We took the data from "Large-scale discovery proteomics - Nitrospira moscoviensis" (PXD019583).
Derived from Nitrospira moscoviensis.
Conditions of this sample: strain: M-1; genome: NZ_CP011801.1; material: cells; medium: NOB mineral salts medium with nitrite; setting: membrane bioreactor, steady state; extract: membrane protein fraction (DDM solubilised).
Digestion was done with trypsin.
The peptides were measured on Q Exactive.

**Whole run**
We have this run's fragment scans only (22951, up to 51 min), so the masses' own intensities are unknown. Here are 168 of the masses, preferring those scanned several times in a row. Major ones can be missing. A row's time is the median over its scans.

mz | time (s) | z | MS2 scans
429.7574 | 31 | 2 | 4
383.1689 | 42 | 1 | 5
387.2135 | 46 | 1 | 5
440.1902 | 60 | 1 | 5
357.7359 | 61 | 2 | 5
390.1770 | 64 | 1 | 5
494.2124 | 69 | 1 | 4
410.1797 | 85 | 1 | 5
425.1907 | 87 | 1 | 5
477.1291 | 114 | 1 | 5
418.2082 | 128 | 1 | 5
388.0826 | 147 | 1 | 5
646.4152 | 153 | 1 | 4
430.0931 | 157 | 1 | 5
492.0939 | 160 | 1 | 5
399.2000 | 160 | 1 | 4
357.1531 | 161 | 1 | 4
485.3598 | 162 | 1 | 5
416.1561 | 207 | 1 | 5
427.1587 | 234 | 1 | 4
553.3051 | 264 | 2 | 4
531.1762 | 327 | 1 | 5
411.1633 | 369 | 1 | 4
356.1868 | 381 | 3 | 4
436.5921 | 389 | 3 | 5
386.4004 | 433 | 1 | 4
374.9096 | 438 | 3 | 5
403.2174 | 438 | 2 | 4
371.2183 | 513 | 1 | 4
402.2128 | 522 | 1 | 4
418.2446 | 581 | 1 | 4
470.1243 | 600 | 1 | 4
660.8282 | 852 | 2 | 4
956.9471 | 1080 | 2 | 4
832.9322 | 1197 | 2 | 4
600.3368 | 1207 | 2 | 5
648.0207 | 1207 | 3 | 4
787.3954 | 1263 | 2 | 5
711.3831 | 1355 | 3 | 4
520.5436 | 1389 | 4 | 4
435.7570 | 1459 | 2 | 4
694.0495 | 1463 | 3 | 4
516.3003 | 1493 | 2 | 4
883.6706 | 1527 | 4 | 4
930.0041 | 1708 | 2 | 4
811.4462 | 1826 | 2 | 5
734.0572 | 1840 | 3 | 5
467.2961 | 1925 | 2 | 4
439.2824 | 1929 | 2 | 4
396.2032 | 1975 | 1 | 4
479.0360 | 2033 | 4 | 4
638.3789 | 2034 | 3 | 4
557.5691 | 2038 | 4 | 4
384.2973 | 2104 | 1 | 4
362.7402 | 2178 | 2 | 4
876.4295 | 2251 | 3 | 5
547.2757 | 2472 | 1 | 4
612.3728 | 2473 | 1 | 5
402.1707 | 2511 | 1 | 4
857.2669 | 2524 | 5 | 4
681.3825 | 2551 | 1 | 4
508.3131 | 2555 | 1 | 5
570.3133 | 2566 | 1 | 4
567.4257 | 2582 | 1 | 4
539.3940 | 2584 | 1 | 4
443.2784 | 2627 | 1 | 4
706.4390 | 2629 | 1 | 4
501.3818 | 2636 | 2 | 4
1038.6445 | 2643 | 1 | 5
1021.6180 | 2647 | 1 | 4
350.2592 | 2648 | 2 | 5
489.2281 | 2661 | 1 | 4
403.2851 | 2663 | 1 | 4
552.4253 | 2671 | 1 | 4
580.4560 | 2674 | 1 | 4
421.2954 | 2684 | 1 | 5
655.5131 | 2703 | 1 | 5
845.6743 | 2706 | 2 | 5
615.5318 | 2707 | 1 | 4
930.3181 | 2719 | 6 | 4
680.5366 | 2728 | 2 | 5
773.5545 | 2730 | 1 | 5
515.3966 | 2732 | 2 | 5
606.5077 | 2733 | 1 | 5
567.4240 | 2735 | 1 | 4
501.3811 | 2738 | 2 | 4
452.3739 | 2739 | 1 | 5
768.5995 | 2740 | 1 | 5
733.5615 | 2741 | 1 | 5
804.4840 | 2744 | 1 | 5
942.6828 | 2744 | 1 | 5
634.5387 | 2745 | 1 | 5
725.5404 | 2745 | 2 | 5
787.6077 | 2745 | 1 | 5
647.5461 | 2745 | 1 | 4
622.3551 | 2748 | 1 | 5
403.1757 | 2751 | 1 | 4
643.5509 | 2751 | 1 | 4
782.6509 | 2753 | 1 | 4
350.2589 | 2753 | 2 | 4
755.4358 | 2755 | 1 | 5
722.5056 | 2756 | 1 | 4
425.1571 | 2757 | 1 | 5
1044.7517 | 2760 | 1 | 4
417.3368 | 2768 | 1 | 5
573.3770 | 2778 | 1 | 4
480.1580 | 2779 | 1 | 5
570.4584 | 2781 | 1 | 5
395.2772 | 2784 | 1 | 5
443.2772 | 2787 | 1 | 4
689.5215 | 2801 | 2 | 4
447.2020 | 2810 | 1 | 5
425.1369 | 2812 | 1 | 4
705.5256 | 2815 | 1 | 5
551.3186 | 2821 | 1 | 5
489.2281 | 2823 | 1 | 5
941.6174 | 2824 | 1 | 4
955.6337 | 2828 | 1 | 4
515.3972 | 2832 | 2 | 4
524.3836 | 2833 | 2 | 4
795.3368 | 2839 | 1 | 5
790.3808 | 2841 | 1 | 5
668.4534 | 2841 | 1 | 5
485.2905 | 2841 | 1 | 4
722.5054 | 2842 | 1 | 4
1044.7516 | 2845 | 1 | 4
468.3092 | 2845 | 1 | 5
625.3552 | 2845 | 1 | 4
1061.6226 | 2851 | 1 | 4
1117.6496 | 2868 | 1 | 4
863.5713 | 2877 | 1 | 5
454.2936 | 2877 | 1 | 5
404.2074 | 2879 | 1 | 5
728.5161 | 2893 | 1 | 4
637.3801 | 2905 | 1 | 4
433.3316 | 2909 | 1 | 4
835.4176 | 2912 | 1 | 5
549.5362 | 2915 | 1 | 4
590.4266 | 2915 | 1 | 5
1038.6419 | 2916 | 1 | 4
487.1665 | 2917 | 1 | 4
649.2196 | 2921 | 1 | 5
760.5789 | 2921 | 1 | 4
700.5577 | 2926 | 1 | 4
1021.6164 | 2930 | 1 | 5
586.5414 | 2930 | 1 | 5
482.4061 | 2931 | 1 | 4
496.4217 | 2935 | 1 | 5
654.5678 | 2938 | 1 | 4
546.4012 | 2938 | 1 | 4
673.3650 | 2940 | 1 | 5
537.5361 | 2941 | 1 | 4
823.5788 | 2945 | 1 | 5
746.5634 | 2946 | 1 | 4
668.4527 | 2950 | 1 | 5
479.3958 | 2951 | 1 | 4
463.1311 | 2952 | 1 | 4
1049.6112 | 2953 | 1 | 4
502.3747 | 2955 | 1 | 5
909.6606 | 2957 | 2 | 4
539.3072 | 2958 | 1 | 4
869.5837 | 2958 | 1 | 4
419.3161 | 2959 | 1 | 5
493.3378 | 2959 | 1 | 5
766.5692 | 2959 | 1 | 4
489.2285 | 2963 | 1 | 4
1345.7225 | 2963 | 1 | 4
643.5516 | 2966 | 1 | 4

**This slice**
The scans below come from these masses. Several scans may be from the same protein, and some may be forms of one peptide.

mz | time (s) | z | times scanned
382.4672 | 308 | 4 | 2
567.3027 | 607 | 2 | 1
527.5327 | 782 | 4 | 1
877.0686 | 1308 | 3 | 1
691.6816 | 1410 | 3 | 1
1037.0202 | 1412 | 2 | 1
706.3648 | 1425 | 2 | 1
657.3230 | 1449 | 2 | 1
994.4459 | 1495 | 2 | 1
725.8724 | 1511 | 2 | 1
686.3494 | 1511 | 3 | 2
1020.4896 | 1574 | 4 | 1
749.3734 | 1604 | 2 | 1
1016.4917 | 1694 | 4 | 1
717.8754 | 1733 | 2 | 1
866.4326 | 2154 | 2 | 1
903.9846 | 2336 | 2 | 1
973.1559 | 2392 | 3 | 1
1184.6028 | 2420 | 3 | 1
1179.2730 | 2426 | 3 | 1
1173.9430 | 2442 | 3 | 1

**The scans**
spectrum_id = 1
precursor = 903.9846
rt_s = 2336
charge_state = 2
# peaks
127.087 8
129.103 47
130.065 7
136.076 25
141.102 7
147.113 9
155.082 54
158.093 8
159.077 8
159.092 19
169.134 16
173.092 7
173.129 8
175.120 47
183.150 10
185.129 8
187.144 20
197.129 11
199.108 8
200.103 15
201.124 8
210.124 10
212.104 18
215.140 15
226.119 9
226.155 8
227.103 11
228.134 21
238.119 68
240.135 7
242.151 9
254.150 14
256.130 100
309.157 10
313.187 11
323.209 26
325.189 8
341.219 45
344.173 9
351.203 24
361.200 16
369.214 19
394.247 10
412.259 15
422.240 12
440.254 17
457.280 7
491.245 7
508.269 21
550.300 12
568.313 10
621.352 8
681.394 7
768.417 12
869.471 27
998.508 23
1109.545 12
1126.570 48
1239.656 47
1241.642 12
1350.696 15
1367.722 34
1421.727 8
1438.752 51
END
First choice: PGTIAQLQETFIFWR
Match confidence: 0.99
From: Putative monohem cytochrome c (NITMOv2_3641, A0A0K2GGE8)
Fragment matches:
127.087 → a2
155.082 → b2
158.093 → y1-NH3
159.077 → internal GT
159.092 → immonium W
175.120 → y1
185.129 → internal IA
187.144 → internal TI-CO
197.129 → internal TI-H2O
200.103 → internal AQ
215.140 → internal TI
228.134 → a3
238.119 → b3-H2O
242.151 → internal QL
256.130 → b3
313.187 → internal IAQ
341.219 → a4
344.173 → y2-NH3
351.203 → b4-H2O
361.200 → y2
369.214 → b4
412.259 → a5
422.240 → b5-H2O
440.254 → b5
491.245 → y3-NH3
508.269 → y3
550.300 → b6-H2O
568.313 → b6
621.352 → y4
681.394 → b7
768.417 → y5
869.471 → y6
998.508 → y7
1109.545 → y8-NH3
1126.570 → y8
1239.656 → y9
1350.696 → y10-NH3
1367.722 → y10
1421.727 → y11-NH3
1438.752 → y11

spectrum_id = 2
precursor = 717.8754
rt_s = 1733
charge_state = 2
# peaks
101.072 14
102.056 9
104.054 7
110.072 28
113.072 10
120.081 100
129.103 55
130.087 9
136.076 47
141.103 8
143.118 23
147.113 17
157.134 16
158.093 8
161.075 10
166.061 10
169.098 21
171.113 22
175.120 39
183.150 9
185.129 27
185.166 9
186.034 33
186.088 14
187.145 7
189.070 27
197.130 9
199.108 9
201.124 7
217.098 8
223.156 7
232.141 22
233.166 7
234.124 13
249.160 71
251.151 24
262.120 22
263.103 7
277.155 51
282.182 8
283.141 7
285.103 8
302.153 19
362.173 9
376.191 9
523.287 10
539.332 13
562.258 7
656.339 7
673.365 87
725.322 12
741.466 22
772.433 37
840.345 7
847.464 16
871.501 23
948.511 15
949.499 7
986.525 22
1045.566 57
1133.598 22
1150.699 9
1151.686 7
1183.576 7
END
First choice: GMIFDVVPSNTVR
Match confidence: 0.99
From: Putative monohem cytochrome c (NITMOv2_3641, A0A0K2GGE8)
Fragment matches:
104.054 → immonium M
120.081 → immonium F
158.093 → y1-NH3
161.075 → a2
175.120 → y1
189.070 → b2
302.153 → b3
362.173 → internal FDV
656.339 → y6-NH3
673.365 → y6
772.433 → y7
871.501 → y8
986.525 → y9
1133.598 → y10

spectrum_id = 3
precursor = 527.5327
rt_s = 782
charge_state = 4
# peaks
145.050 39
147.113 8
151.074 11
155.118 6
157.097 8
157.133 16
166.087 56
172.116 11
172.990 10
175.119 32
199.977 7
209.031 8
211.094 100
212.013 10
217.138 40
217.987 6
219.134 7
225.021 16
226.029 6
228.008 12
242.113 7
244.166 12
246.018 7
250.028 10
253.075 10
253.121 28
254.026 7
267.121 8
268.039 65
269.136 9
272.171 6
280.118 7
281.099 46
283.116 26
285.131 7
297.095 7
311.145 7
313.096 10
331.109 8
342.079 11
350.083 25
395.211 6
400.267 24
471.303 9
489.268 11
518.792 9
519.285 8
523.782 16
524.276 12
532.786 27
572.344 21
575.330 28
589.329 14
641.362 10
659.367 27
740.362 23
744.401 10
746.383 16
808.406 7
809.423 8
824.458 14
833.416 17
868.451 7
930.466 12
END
First choice: RGPPRGEGGLSLPSSGSDKPR
Match confidence: 0.90
From: Uncharacterized protein (NITMOv2_1381, A0A0K2GA29)
Fragment matches:
175.119 → y1
272.171 → y2
395.211 → b8-H2O^2
400.267 → y3
489.268 → b10^2
523.782 → b11-H2O^2
524.276 → b11-NH3^2
532.786 → b11^2
589.329 → b12^2
744.401 → b16-H2O^2
746.383 → y7
833.416 → y8
930.466 → y9

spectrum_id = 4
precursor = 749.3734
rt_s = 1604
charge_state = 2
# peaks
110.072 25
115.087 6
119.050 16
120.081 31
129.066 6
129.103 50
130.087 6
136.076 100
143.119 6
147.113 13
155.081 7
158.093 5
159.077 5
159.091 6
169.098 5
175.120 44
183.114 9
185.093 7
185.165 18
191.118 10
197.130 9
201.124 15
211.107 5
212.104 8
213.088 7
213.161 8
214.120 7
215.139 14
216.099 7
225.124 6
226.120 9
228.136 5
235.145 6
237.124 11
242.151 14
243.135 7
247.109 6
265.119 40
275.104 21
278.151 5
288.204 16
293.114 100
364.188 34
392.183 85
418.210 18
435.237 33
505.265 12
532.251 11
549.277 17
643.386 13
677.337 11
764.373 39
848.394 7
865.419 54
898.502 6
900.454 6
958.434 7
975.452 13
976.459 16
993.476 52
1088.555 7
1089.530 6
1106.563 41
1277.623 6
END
First choice: [+27.9949]-TYVLQTSQNPYR
Match confidence: 0.85
From: Putative monohem cytochrome c (NITMOv2_3641, A0A0K2GGE8)
Fragment matches:
136.076 → immonium Y
158.093 → y1-NH3
175.120 → y1
185.165 → internal VL-CO
212.104 → internal NP
213.161 → internal VL
216.099 → internal SQ
242.151 → internal LQ
265.119 → a2
275.104 → b2-H2O
293.114 → b2
364.188 → a3
392.183 → b3
418.210 → y3-NH3
435.237 → y3
505.265 → b4
532.251 → y4-NH3
549.277 → y4
677.337 → y5
764.373 → y6
848.394 → y7-NH3
865.419 → y7
976.459 → y8-NH3
993.476 → y8
1088.555 → y9-H2O
1089.530 → y9-NH3
1106.563 → y9

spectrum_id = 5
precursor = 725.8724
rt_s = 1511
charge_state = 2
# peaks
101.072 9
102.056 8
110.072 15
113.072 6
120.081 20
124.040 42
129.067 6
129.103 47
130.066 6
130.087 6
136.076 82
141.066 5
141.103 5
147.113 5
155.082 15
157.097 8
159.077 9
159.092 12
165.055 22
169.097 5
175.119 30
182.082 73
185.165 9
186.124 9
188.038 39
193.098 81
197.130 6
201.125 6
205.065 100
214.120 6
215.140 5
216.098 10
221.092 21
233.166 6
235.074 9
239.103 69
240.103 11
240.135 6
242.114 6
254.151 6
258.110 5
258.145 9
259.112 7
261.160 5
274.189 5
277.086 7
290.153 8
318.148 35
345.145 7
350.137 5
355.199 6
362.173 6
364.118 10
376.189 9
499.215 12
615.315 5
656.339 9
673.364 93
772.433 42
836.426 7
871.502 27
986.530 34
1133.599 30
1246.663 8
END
Compared with scan 2, this peptide measures about 15.99 Da heavier. Shared peaks include scan 2's y1, y6, y7, y8, y9 and y10. Moved by the same mass: that scan's b2 to 205.065, b3 to 318.148.
First choice: GM[+15.9949]IFDVVPSNTVR
Match confidence: 0.99
From: Putative monohem cytochrome c (NITMOv2_3641, A0A0K2GGE8)
Fragment matches:
120.081 → immonium F
141.066 → b2-CH4SO
175.119 → y1
205.065 → b2
254.151 → b3-CH4SO
274.189 → y2
290.153 → a3
318.148 → b3
362.173 → internal FDV
376.189 → internal IFD
615.315 → b6-CH4SO
656.339 → y6-NH3
673.364 → y6
772.433 → y7
871.502 → y8
986.530 → y9
1133.599 → y10

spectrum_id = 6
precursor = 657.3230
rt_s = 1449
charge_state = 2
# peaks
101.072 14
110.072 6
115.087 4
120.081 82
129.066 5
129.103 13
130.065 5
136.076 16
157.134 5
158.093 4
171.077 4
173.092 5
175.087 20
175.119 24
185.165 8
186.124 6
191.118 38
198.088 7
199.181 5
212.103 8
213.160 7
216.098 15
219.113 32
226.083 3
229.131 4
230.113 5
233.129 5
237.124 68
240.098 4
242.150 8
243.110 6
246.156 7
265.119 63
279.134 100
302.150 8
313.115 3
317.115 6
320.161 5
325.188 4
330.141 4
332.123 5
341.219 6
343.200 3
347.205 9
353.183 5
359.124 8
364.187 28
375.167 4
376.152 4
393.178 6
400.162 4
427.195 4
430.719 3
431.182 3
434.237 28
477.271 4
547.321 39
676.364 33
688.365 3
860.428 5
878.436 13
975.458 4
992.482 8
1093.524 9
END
First choice: TYVLQTSQNPY
Match confidence: 0.99
From: Putative monohem cytochrome c (NITMOv2_3641, A0A0K2GGE8)
Fragment matches:
101.072 → immonium Q
136.076 → immonium Y
237.124 → a2
265.119 → b2
279.134 → y2
325.188 → internal LQT-H2O
330.141 → internal SQN
341.219 → internal VLQ
343.200 → internal LQT
364.187 → b3
375.167 → y3-H2O
376.152 → y3-NH3
393.178 → y3
427.195 → internal SQNP
477.271 → b4
688.365 → b6-H2O

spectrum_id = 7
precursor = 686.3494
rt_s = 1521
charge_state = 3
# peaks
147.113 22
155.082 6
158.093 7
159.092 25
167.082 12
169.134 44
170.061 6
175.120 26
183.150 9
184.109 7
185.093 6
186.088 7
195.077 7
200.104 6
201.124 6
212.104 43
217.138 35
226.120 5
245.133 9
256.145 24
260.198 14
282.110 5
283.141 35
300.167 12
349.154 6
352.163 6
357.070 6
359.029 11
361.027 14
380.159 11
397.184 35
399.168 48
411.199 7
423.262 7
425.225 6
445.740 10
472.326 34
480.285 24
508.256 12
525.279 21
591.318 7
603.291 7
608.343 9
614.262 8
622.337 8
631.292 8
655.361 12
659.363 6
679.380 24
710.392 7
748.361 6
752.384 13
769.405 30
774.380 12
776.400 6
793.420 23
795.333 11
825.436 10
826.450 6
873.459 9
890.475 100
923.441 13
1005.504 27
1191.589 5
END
First choice: LMKPNANPWDPNAQGYLK
Match confidence: 0.99
From: Putative monohem cytochrome c (NITMOv2_3641, A0A0K2GGE8)
Fragment matches:
147.113 → y1
158.093 → internal NA-CO
159.092 → immonium W
184.109 → internal PN-CO
186.088 → internal NA
200.104 → internal AQ
212.104 → internal PN
217.138 → a2
245.133 → b2
260.198 → y2
283.141 → internal PNA
349.154 → internal QGY
397.184 → internal PNAN
399.168 → internal PWD
411.199 → internal PNAQ
423.262 → y3
445.740 → y8^2
480.285 → y4
591.318 → y5-NH3
608.343 → y5
655.361 → b6
679.380 → y6
752.384 → b7-NH3
769.405 → b7
776.400 → y7-NH3
793.420 → y7
890.475 → y8
1005.504 → y9
1191.589 → y10

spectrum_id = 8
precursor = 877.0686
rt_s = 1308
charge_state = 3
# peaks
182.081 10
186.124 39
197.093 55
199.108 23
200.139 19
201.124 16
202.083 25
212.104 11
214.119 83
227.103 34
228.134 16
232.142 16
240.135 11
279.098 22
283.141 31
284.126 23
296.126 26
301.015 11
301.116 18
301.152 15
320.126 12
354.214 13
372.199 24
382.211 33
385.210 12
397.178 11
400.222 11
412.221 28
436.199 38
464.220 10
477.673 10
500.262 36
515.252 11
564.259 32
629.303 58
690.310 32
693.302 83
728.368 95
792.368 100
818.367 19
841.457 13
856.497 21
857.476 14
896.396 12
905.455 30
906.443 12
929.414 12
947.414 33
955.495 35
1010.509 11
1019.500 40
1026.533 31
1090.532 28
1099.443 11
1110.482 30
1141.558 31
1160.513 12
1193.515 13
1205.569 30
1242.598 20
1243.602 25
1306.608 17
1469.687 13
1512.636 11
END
First choice: VNPEGKYDQEYTN[+0.9840]ANIVEQGM[+15.9949]GR
Match confidence: 0.99
From: Putative monohem cytochrome c (NITMOv2_3641, A0A0K2GGE8)
Fragment matches:
186.124 → a2
197.093 → b2-NH3
214.119 → b2
232.142 → y2
284.126 → internal PEG
301.116 → internal N[+0.9840]AN
372.199 → y4-CH4SO
412.221 → internal PEGK
436.199 → y4
464.220 → internal GKYD
500.262 → y5-CH4SO
564.259 → y5
629.303 → y6-CH4SO
690.310 → internal PEGKYD
693.302 → y6
728.368 → y7-CH4SO
792.368 → y7
841.457 → y8-CH4SO
905.455 → y8
955.495 → y9-CH4SO
1019.500 → y9
1026.533 → y10-CH4SO
1090.532 → y10
1141.558 → y11-CH4SO
1160.513 → b10
1205.569 → y11
1306.608 → y12
1469.687 → y13

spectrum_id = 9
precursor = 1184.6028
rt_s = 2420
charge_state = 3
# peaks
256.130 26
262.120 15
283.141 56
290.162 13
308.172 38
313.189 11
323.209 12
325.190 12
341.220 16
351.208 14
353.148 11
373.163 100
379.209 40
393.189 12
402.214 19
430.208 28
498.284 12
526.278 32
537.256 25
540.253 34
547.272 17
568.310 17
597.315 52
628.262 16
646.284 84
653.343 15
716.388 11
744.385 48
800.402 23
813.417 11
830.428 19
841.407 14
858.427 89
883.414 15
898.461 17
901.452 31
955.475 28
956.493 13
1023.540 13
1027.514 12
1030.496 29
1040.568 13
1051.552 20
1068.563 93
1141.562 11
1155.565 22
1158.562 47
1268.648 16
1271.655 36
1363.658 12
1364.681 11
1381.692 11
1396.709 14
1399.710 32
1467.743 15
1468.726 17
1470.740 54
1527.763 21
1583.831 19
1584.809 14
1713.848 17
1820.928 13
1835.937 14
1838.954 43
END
First choice: GLHAFAFNPIPANFTDPGTIAQLQETFIFW[+31.9898]R
Match confidence: 0.90
From: Putative monohem cytochrome c (NITMOv2_3641, A0A0K2GGE8)
Fragment matches:
256.130 → internal PGT
262.120 → y3-NH3^2
283.141 → internal PAN
290.162 → b3-H2O
308.172 → b3
313.189 → internal IAQ
325.190 → internal NPI
379.209 → b4
393.189 → y2
430.208 → internal AFNP
498.284 → a5
526.278 → b5
540.253 → y3
568.310 → internal PGTIAQ
597.315 → b6
646.284 → internal PANFTD
653.343 → y4
716.388 → a7
744.385 → b7
800.402 → y5
830.428 → a8
841.407 → b8-NH3
858.427 → b8
901.452 → y6
955.475 → b9
1030.496 → y7
1040.568 → a10
1068.563 → b10
1158.562 → y8
1271.655 → y9
1381.692 → y10-H2O
1399.710 → y10
1470.740 → y11
1583.831 → y12
1713.848 → b16
1820.928 → y15-H2O
1838.954 → y15

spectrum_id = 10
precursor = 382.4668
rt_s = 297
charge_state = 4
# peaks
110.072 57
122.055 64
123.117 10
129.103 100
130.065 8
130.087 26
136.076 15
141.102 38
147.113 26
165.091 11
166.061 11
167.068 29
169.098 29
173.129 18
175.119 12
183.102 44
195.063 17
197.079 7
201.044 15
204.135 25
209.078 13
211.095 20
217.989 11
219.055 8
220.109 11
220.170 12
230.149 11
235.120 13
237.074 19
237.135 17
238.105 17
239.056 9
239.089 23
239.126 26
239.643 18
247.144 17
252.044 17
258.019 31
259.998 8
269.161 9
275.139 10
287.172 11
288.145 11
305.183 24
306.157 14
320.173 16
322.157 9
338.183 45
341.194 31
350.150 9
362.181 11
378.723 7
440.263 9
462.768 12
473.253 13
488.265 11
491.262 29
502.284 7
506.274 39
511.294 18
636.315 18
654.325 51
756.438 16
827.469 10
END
First choice: TVHPAPPASTKVHGK
Match confidence: 0.99
From: Putative monohem cytochrome c (NITMOv2_3641, A0A0K2GGE8)
Fragment matches:
110.072 → immonium H
129.103 → y1-H2O
130.087 → y1-NH3
147.113 → y1
173.129 → a2
204.135 → y2
306.157 → internal HPA
320.173 → b3-H2O
338.183 → b3
341.194 → y3
378.723 → y7^2
440.263 → y4
462.768 → y9^2
488.265 → b5-H2O
502.284 → y10-H2O^2
506.274 → b5
511.294 → y10^2
756.438 → y7
827.469 → y8

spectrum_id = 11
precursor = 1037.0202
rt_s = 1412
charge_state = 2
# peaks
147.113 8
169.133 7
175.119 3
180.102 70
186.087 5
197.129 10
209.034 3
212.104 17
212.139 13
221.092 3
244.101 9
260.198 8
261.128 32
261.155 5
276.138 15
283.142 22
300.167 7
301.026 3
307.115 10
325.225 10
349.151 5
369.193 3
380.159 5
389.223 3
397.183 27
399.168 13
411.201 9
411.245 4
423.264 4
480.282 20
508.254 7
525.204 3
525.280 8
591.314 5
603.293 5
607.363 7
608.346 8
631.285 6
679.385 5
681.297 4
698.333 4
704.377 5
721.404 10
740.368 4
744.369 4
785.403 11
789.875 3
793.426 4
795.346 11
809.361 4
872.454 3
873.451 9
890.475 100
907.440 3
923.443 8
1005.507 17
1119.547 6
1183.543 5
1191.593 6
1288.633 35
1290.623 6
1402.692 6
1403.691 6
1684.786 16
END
Compared with scan 7, this peptide measures about 16.00 Da heavier. Shared peaks include that scan's y3, y4, y5, y6, y7, y8, y9 and y10. Shifted by that mass: scan 7's b2 to 261.128, b7 to 785.403.
First choice: LM[+15.9949]KPNANPWDPNAQGYLK
Match confidence: 0.99
From: Putative monohem cytochrome c (NITMOv2_3641, A0A0K2GGE8)
Fragment matches:
147.113 → y1
186.087 → internal NA
197.129 → b2-CH4SO
212.104 → internal PN
221.092 → internal GY
260.198 → y2
261.128 → b2
276.138 → internal M[+15.9949]K
283.142 → internal PNA
325.225 → b3-CH4SO
349.151 → internal QGY
389.223 → b3
397.183 → internal PNAN
399.168 → internal PWD
411.201 → internal PNAQ
423.264 → y3
480.282 → y4
591.314 → y5-NH3
607.363 → b6-CH4SO
608.346 → y5
631.285 → internal PNAQGY
679.385 → y6
721.404 → b7-CH4SO
785.403 → b7
793.426 → y7
873.451 → y8-NH3
890.475 → y8
1005.507 → y9
1183.543 → b10
1191.593 → y10
1288.633 → y11
1402.692 → y12
1403.691 → y12+i
1684.786 → y15

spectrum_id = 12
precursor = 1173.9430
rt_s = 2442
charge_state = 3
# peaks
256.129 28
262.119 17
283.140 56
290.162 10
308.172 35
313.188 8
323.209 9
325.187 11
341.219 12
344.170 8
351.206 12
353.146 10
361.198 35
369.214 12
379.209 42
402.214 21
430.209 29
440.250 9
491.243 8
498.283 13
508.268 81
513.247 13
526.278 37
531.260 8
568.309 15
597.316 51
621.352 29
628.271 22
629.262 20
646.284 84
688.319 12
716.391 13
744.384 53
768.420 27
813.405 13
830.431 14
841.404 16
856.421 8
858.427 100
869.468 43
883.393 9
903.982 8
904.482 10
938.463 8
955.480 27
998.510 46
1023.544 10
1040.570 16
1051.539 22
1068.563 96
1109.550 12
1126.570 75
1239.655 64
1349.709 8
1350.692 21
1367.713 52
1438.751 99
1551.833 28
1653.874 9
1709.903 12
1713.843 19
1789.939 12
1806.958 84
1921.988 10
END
Relative to scan 9, this peptide measures about 31.98 Da lighter. The peaks in common include that scan's b4, b5, b6, b7, b8, b9, b10 and b16. Moved by the same mass: that scan's y3 to 508.268, y4 to 621.352, y5 to 768.420, y6 to 869.468, y7 to 998.510.
First choice: GLHAFAFNPIPANFTDPGTIAQLQETFIFWR
Match confidence: 0.90
From: Putative monohem cytochrome c (NITMOv2_3641, A0A0K2GGE8)
Fragment matches:
256.129 → internal PGT
262.119 → internal FN
283.140 → internal PAN
290.162 → b3-H2O
308.172 → b3
313.188 → internal IAQ
325.187 → internal NPI
344.170 → y2-NH3
361.198 → y2
369.214 → internal PGTI
379.209 → b4
430.209 → internal AFNP
440.250 → internal PGTIA
491.243 → y3-NH3
498.283 → a5
508.268 → y3
526.278 → b5
531.260 → internal PANFT
568.309 → internal PGTIAQ
597.316 → b6
621.352 → y4
646.284 → internal PANFTD
716.391 → a7
744.384 → b7
768.420 → y5
830.431 → a8
841.404 → b8-NH3
858.427 → b8
869.468 → y6
903.982 → y15^2
904.482 → y15^2+i
955.480 → b9
998.510 → y7
1040.570 → a10
1051.539 → b10-NH3
1068.563 → b10
1109.550 → y8-NH3
1126.570 → y8
1239.655 → y9
1349.709 → y10-H2O
1350.692 → b13
1367.713 → y10
1438.751 → y11
1551.833 → y12
1709.903 → y14
1713.843 → b16
1789.939 → y15-NH3
1806.958 → y15
1921.988 → y16

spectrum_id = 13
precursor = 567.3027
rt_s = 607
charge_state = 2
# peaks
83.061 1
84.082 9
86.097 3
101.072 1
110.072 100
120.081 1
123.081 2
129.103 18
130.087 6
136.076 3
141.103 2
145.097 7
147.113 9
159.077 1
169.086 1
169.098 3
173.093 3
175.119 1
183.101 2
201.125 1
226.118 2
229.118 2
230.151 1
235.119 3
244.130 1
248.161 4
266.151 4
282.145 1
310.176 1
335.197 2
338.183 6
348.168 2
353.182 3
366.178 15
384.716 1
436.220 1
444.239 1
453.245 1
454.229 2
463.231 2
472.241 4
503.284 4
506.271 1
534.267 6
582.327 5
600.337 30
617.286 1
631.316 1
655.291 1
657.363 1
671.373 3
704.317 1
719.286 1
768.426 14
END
First choice: [+27.9949]-TVHPAPPASTK
Match confidence: 0.85
From: Putative monohem cytochrome c (NITMOv2_3641, A0A0K2GGE8)
Fragment matches:
84.082 → immonium K-NH3
110.072 → immonium H
129.103 → y1-H2O
130.087 → y1-NH3
141.103 → internal PA-CO
147.113 → y1
159.077 → internal AS
169.098 → internal PA
201.125 → a2
229.118 → b2
230.151 → y2-H2O
235.119 → internal HP
248.161 → y2
266.151 → internal PAP
335.197 → y3
338.183 → a3
348.168 → b3-H2O
353.182 → internal PPAS
366.178 → b3
384.716 → y8^2
444.239 → y9-H2O^2
453.245 → y9^2
454.229 → internal PPAST
463.231 → b4
503.284 → y5
506.271 → a5
534.267 → b5
582.327 → y6-H2O
600.337 → y6
631.316 → b6
671.373 → y7
768.426 → y8

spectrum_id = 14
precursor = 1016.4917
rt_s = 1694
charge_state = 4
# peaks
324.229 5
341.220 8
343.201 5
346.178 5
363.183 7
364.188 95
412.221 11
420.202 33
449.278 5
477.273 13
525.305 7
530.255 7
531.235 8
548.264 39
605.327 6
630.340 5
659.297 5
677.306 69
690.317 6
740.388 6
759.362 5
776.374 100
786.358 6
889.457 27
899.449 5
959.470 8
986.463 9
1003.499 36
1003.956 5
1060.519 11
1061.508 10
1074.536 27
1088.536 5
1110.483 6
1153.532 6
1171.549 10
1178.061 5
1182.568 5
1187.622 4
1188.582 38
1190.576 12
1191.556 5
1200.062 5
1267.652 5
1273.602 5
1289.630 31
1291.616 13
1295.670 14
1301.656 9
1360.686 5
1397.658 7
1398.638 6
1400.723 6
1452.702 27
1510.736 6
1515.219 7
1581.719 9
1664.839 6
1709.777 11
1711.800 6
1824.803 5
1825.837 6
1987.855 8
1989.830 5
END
First choice: TYVLQTSQNPYRVNPEGKYDQEYTNANIVEQGMGR
Match confidence: 0.99
From: Putative monohem cytochrome c (NITMOv2_3641, A0A0K2GGE8)
Fragment matches:
341.220 → internal VLQ
346.178 → b3-H2O
363.183 → y3
364.188 → b3
412.221 → internal PEGK
420.202 → y4
449.278 → a4
477.273 → b4
531.235 → y5-NH3
548.264 → y5
605.327 → b5
630.340 → internal PYRVN
659.297 → y6-H2O
677.306 → y6
776.374 → y7
889.457 → y8
986.463 → y9-NH3
1003.499 → y9
1074.536 → y10
1153.532 → y30^3
1171.549 → y11-NH3
1188.582 → y11
1191.556 → y21-NH3^2
1200.062 → y21^2
1289.630 → y12
1452.702 → y13
1581.719 → y14
1664.839 → b14
1709.777 → y15
1824.803 → y16
1987.855 → y17

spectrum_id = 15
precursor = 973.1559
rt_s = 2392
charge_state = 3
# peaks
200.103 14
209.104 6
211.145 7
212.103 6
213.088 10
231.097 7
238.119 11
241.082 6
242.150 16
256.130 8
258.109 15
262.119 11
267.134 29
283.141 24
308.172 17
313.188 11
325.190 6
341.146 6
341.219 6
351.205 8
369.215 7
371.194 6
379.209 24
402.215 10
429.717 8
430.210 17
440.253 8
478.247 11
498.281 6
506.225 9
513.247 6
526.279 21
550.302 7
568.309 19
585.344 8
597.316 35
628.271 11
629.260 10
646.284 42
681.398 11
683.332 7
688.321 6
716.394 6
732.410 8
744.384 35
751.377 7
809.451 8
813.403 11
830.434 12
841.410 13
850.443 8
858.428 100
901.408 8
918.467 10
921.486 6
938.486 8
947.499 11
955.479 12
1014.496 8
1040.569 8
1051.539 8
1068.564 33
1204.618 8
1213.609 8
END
Compared with scan 12, this peptide measures about 602.36 Da lighter. The peaks in common include scan 12's b3, b4, b5, b6, b7, b8, b9 and b10. Moved by the same mass: that scan's y15 to 1204.618 (y11 here).
First choice: GLHAFAFNPIPANFTDPGTIAQLQETF
Match confidence: 0.90
From: Putative monohem cytochrome c (NITMOv2_3641, A0A0K2GGE8)
Fragment matches:
200.103 → internal AQ
209.104 → internal HA
211.145 → internal PI
212.103 → internal NP
213.088 → internal DP
231.097 → internal ET
238.119 → internal PGT-H2O
242.150 → internal QL
256.130 → internal PGT
258.109 → internal QE
262.119 → internal FN
267.134 → y2
283.141 → internal PAN
308.172 → b3
313.188 → internal IAQ
325.190 → internal NPI
369.215 → internal PGTI
371.194 → internal LQE
379.209 → b4
429.717 → b8^2
430.210 → internal AFNP
440.253 → internal PGTIA
478.247 → b9^2
498.281 → a5
506.225 → y4-H2O
526.279 → b5
568.309 → internal PGTIAQ
597.316 → b6
646.284 → internal PANFTD
716.394 → a7
744.384 → b7
830.434 → a8
858.428 → b8
955.479 → b9
1040.569 → a10
1051.539 → b10-NH3
1068.564 → b10
1204.618 → y11

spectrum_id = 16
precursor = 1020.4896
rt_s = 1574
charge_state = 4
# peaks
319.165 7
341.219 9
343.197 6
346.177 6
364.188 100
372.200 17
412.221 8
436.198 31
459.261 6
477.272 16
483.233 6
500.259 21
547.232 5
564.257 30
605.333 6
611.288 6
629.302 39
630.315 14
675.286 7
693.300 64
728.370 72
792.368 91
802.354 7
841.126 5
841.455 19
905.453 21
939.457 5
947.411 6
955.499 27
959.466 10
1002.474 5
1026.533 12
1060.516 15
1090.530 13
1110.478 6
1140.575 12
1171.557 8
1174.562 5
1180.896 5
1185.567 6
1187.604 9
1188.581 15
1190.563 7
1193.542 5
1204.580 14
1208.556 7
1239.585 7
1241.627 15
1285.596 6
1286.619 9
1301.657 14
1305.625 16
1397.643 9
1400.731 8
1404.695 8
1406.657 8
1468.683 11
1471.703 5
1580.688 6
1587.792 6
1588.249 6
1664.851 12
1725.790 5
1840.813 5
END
Against scan 14, this peptide measures about 15.99 Da heavier. The peaks in common include scan 14's b3, b4, b5 and b14. Moved by the same mass: scan 14's y4 to 436.198, y5 to 564.257, y6 to 693.300, y7 to 792.368, y8 to 905.453.
First choice: TYVLQTSQNPYRVNPEGKYDQEYTNANIVEQGM[+15.9949]GR
Match confidence: 0.90
From: Putative monohem cytochrome c (NITMOv2_3641, A0A0K2GGE8)
Fragment matches:
341.219 → internal VLQ
343.197 → internal LQT
346.177 → b3-H2O
364.188 → b3
372.200 → y4-CH4SO
412.221 → internal PEGK
436.198 → y4
459.261 → b4-H2O
477.272 → b4
500.259 → y5-CH4SO
547.232 → y5-NH3
564.257 → y5
605.333 → b5
629.302 → y6-CH4SO
675.286 → y6-H2O
693.300 → y6
728.370 → y7-CH4SO
792.368 → y7
841.455 → y8-CH4SO
905.453 → y8
955.499 → y9-CH4SO
1002.474 → y9-NH3
1026.533 → y10-CH4SO
1090.530 → y10
1140.575 → y11-CH4SO
1204.580 → y11
1241.627 → y12-CH4SO
1305.625 → y12
1404.695 → y13-CH4SO
1468.683 → y13
1664.851 → b14
1725.790 → y15
1840.813 → y16

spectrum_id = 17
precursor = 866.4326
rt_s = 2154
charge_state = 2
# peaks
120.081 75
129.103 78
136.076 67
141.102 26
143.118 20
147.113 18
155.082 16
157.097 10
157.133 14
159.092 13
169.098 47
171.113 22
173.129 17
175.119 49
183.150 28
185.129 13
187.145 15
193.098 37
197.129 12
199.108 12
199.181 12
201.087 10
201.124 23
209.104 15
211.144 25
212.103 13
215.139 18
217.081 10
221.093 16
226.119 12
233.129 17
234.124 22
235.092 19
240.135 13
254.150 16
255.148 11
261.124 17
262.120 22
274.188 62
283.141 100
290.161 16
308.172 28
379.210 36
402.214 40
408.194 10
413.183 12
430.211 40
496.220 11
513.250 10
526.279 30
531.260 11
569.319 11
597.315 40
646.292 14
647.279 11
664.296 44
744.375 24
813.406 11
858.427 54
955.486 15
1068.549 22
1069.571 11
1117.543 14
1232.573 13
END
Relative to scan 15, this peptide measures about 1185.60 Da lighter. The peaks in common include that scan's b3, b4, b5, b6, b8 and b9.
First choice: GLHAFAFNPIPANFTD
Match confidence: 0.99
From: Putative monohem cytochrome c (NITMOv2_3641, A0A0K2GGE8)
Fragment matches:
120.081 → immonium F
143.118 → a2
171.113 → b2
217.081 → y2-H2O
235.092 → y2
283.141 → internal PAN
290.161 → b3-H2O
308.172 → b3
379.210 → b4
430.211 → internal AFNP
526.279 → b5
531.260 → internal PANFT
569.319 → a6
597.315 → b6
664.296 → y6
858.427 → b8
955.486 → b9
1117.543 → y10-H2O

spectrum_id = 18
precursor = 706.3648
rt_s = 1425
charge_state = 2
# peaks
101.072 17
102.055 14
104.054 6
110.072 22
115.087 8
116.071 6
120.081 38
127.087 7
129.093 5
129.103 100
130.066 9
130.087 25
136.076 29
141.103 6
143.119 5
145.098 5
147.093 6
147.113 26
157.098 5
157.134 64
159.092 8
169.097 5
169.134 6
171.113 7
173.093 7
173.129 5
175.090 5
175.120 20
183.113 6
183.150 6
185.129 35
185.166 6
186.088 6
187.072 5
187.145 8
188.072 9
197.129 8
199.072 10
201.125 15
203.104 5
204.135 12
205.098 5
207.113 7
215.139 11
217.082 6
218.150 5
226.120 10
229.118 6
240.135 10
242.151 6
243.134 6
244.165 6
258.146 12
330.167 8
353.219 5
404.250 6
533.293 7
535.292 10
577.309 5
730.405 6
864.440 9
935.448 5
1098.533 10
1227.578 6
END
First choice: ALESFSEIMKEK
Match confidence: 0.99
From: Uncharacterized protein (NITMOv2_2220, A0A0K2GCF0)
Fragment matches:
102.055 → immonium E
104.054 → immonium M
120.081 → immonium F
129.103 → y1-H2O
130.087 → y1-NH3
147.113 → y1
157.134 → a2
185.129 → b2
258.146 → y2-H2O
330.167 → internal LES
404.250 → y3
535.292 → y4
864.440 → y7
1098.533 → y9
1227.578 → y10

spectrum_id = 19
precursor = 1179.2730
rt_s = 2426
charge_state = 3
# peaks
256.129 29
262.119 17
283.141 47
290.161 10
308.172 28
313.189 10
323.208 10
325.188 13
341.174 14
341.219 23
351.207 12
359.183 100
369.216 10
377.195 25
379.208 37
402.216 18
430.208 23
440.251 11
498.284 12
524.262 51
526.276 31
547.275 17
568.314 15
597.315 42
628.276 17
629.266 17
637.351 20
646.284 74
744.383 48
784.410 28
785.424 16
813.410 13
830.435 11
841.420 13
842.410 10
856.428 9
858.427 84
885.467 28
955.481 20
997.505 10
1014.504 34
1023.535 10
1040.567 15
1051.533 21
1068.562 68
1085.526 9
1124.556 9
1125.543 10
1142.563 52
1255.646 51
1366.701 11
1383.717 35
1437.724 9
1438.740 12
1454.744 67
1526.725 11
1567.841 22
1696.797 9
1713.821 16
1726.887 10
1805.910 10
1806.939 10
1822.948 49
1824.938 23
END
Against scan 12, the neutral mass is about 15.99 Da heavier. Shared peaks include scan 12's b3, b4, b5, b6, b7, b8, b9 and b10. Shifted by that mass: that scan's y2 to 377.195, y3 to 524.262, y4 to 637.351, y5 to 784.410, y6 to 885.467.
First choice: GLHAFAFNPIPANFTDPGTIAQLQETFIFW[+15.9949]R
Match confidence: 0.75
From: Putative monohem cytochrome c (NITMOv2_3641, A0A0K2GGE8), if the peptide is right
Fragment matches:
256.129 → internal PGT
262.119 → internal FN
283.141 → internal PAN
290.161 → b3-H2O
308.172 → b3
313.189 → internal IAQ
325.188 → internal NPI
359.183 → y2-H2O
369.216 → internal PGTI
377.195 → y2
379.208 → b4
430.208 → internal AFNP
440.251 → internal PGTIA
498.284 → a5
524.262 → y3
526.276 → b5
568.314 → internal PGTIAQ
597.315 → b6
637.351 → y4
646.284 → internal PANFTD
744.383 → b7
784.410 → y5
830.435 → a8
858.427 → b8
885.467 → y6
955.481 → b9
1014.504 → y7
1040.567 → a10
1051.533 → b10-NH3
1068.562 → b10
1124.556 → y8-H2O
1125.543 → y8-NH3
1142.563 → y8
1255.646 → y9
1383.717 → y10
1437.724 → y11-NH3
1454.744 → y11
1567.841 → y12
1805.910 → y15-NH3
1822.948 → y15

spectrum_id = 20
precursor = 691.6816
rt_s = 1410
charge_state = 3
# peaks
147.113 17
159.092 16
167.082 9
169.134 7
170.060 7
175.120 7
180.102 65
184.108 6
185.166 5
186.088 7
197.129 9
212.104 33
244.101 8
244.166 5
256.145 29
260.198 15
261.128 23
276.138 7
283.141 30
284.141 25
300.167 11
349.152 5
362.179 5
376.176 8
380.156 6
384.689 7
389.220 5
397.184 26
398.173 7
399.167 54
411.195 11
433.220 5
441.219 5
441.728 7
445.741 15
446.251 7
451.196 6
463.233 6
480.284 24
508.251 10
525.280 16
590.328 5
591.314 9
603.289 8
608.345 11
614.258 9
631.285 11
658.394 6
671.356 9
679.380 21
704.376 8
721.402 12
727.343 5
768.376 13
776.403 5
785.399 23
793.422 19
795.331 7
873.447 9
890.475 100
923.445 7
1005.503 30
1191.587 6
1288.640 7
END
Same neutral mass as scan 11, in a different charge state and at about the same time. Recurring here: scan 11's y4, y5, y6, y7, y8, y9, y10 and y11.
First choice: LM[+15.9949]KPNANPWDPNAQGYLK
Match confidence: 0.99
From: Putative monohem cytochrome c (NITMOv2_3641, A0A0K2GGE8)
Fragment matches:
147.113 → y1
159.092 → immonium W
184.108 → internal PN-CO
186.088 → internal NA
197.129 → b2-CH4SO
212.104 → internal PN
256.145 → internal PW-CO
260.198 → y2
261.128 → b2
276.138 → internal M[+15.9949]K
283.141 → internal PNA
284.141 → internal PW
349.152 → internal QGY
384.689 → b7-NH3^2
389.220 → b3
397.184 → internal PNAN
399.167 → internal PWD
433.220 → b8-NH3^2
441.728 → b8^2
445.741 → y8^2
480.284 → y4
591.314 → y5-NH3
608.345 → y5
631.285 → internal PNAQGY
671.356 → b6
679.380 → y6
721.402 → b7-CH4SO
768.376 → b7-NH3
776.403 → y7-NH3
785.399 → b7
793.422 → y7
873.447 → y8-NH3
890.475 → y8
1005.503 → y9
1191.587 → y10
1288.640 → y11

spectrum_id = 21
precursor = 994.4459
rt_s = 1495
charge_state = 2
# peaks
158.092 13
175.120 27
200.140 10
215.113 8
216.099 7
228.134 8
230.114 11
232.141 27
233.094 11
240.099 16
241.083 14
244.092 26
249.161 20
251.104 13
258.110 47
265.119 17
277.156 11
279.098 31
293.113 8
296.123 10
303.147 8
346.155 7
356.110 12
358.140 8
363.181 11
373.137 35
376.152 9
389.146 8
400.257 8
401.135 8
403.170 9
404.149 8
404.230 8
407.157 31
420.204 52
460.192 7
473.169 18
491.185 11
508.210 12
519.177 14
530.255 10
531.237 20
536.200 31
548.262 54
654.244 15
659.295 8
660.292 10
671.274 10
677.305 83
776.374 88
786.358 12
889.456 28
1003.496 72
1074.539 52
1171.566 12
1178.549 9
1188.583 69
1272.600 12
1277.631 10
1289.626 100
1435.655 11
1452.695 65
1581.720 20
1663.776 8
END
Compared with scan 14, the neutral mass is about 2075.06 Da lighter. Shared peaks include scan 14's y7, y8, y9, y10, y11, y12, y13 and y14.
First choice: YDQEYTNANIVEQGMGR
Match confidence: 0.99
From: Putative monohem cytochrome c (NITMOv2_3641, A0A0K2GGE8)
Fragment matches:
158.092 → y1-NH3
175.120 → y1
200.140 → internal NI-CO
215.113 → y2-NH3
216.099 → internal TN
228.134 → internal NI
230.114 → internal QE-CO
232.141 → y2
240.099 → internal QE-H2O
244.092 → internal DQ
251.104 → a2
258.110 → internal QE
265.119 → internal YT
279.098 → b2
293.113 → internal EY
346.155 → y3-NH3
363.181 → y3
373.137 → internal DQE
389.146 → b3-H2O
407.157 → b3
420.204 → y4
519.177 → b4-NH3
531.237 → y5-NH3
536.200 → b4
548.262 → y5
659.295 → y6-H2O
677.305 → y6
776.374 → y7
889.456 → y8
1003.496 → y9
1074.539 → y10
1171.566 → y11-NH3
1188.583 → y11
1272.600 → y12-NH3
1289.626 → y12
1435.655 → y13-NH3
1452.695 → y13
1581.720 → y14

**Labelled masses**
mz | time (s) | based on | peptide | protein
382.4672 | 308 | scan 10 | TVHPAPPASTKVHGK | Putative monohem cytochrome c (A0A0K2GGE8)
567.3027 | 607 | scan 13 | [+27.9949]-TVHPAPPASTK | Putative monohem cytochrome c (A0A0K2GGE8)
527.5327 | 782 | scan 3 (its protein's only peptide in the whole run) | RGPPRGEGGLSLPSSGSDKPR | Uncharacterized protein (A0A0K2GA29) (rests on one peptide)
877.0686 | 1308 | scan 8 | VNPEGKYDQEYTN[+0.9840]ANIVEQGM[+15.9949]GR | Putative monohem cytochrome c (A0A0K2GGE8)
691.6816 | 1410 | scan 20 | LM[+15.9949]KPNANPWDPNAQGYLK | Putative monohem cytochrome c (A0A0K2GGE8)
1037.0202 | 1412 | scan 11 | LM[+15.9949]KPNANPWDPNAQGYLK | Putative monohem cytochrome c (A0A0K2GGE8)
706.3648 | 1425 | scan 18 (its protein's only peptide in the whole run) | ALESFSEIMKEK | Uncharacterized protein (A0A0K2GCF0) (rests on one peptide)
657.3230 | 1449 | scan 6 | TYVLQTSQNPY | Putative monohem cytochrome c (A0A0K2GGE8)
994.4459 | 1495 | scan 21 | YDQEYTNANIVEQGMGR | Putative monohem cytochrome c (A0A0K2GGE8)
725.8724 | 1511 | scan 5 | GM[+15.9949]IFDVVPSNTVR | Putative monohem cytochrome c (A0A0K2GGE8)
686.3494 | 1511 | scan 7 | LMKPNANPWDPNAQGYLK | Putative monohem cytochrome c (A0A0K2GGE8)
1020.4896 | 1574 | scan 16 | TYVLQTSQNPYRVNPEGKYDQEYTNANIVEQGM[+15.9949]GR | Putative monohem cytochrome c (A0A0K2GGE8)
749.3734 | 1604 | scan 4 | [+27.9949]-TYVLQTSQNPYR | Putative monohem cytochrome c (A0A0K2GGE8)
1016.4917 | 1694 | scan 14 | TYVLQTSQNPYRVNPEGKYDQEYTNANIVEQGMGR | Putative monohem cytochrome c (A0A0K2GGE8)
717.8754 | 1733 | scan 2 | GMIFDVVPSNTVR | Putative monohem cytochrome c (A0A0K2GGE8)
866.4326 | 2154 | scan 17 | GLHAFAFNPIPANFTD | Putative monohem cytochrome c (A0A0K2GGE8)
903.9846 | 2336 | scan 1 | PGTIAQLQETFIFWR | Putative monohem cytochrome c (A0A0K2GGE8)
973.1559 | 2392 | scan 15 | GLHAFAFNPIPANFTDPGTIAQLQETF | Putative monohem cytochrome c (A0A0K2GGE8)
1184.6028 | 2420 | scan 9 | GLHAFAFNPIPANFTDPGTIAQLQETFIFW[+31.9898]R | Putative monohem cytochrome c (A0A0K2GGE8)
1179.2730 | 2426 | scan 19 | GLHAFAFNPIPANFTDPGTIAQLQETFIFW[+15.9949]R (uncertain) | Putative monohem cytochrome c (A0A0K2GGE8), if the peptide is right
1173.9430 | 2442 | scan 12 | GLHAFAFNPIPANFTDPGTIAQLQETFIFWR | Putative monohem cytochrome c (A0A0K2GGE8)

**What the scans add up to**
- Scans 1, 2, 4, 5, 6, 7, 8, 9, 10, 11, 12, 13, 14, 15, 16, 17, 20 and 21: 13 peptides of Putative monohem cytochrome c (NITMOv2_3641, A0A0K2GGE8). These scans cover residues 21-33, 173-240 and 265-295 of its 345 residues. Scan 19 may belong here too.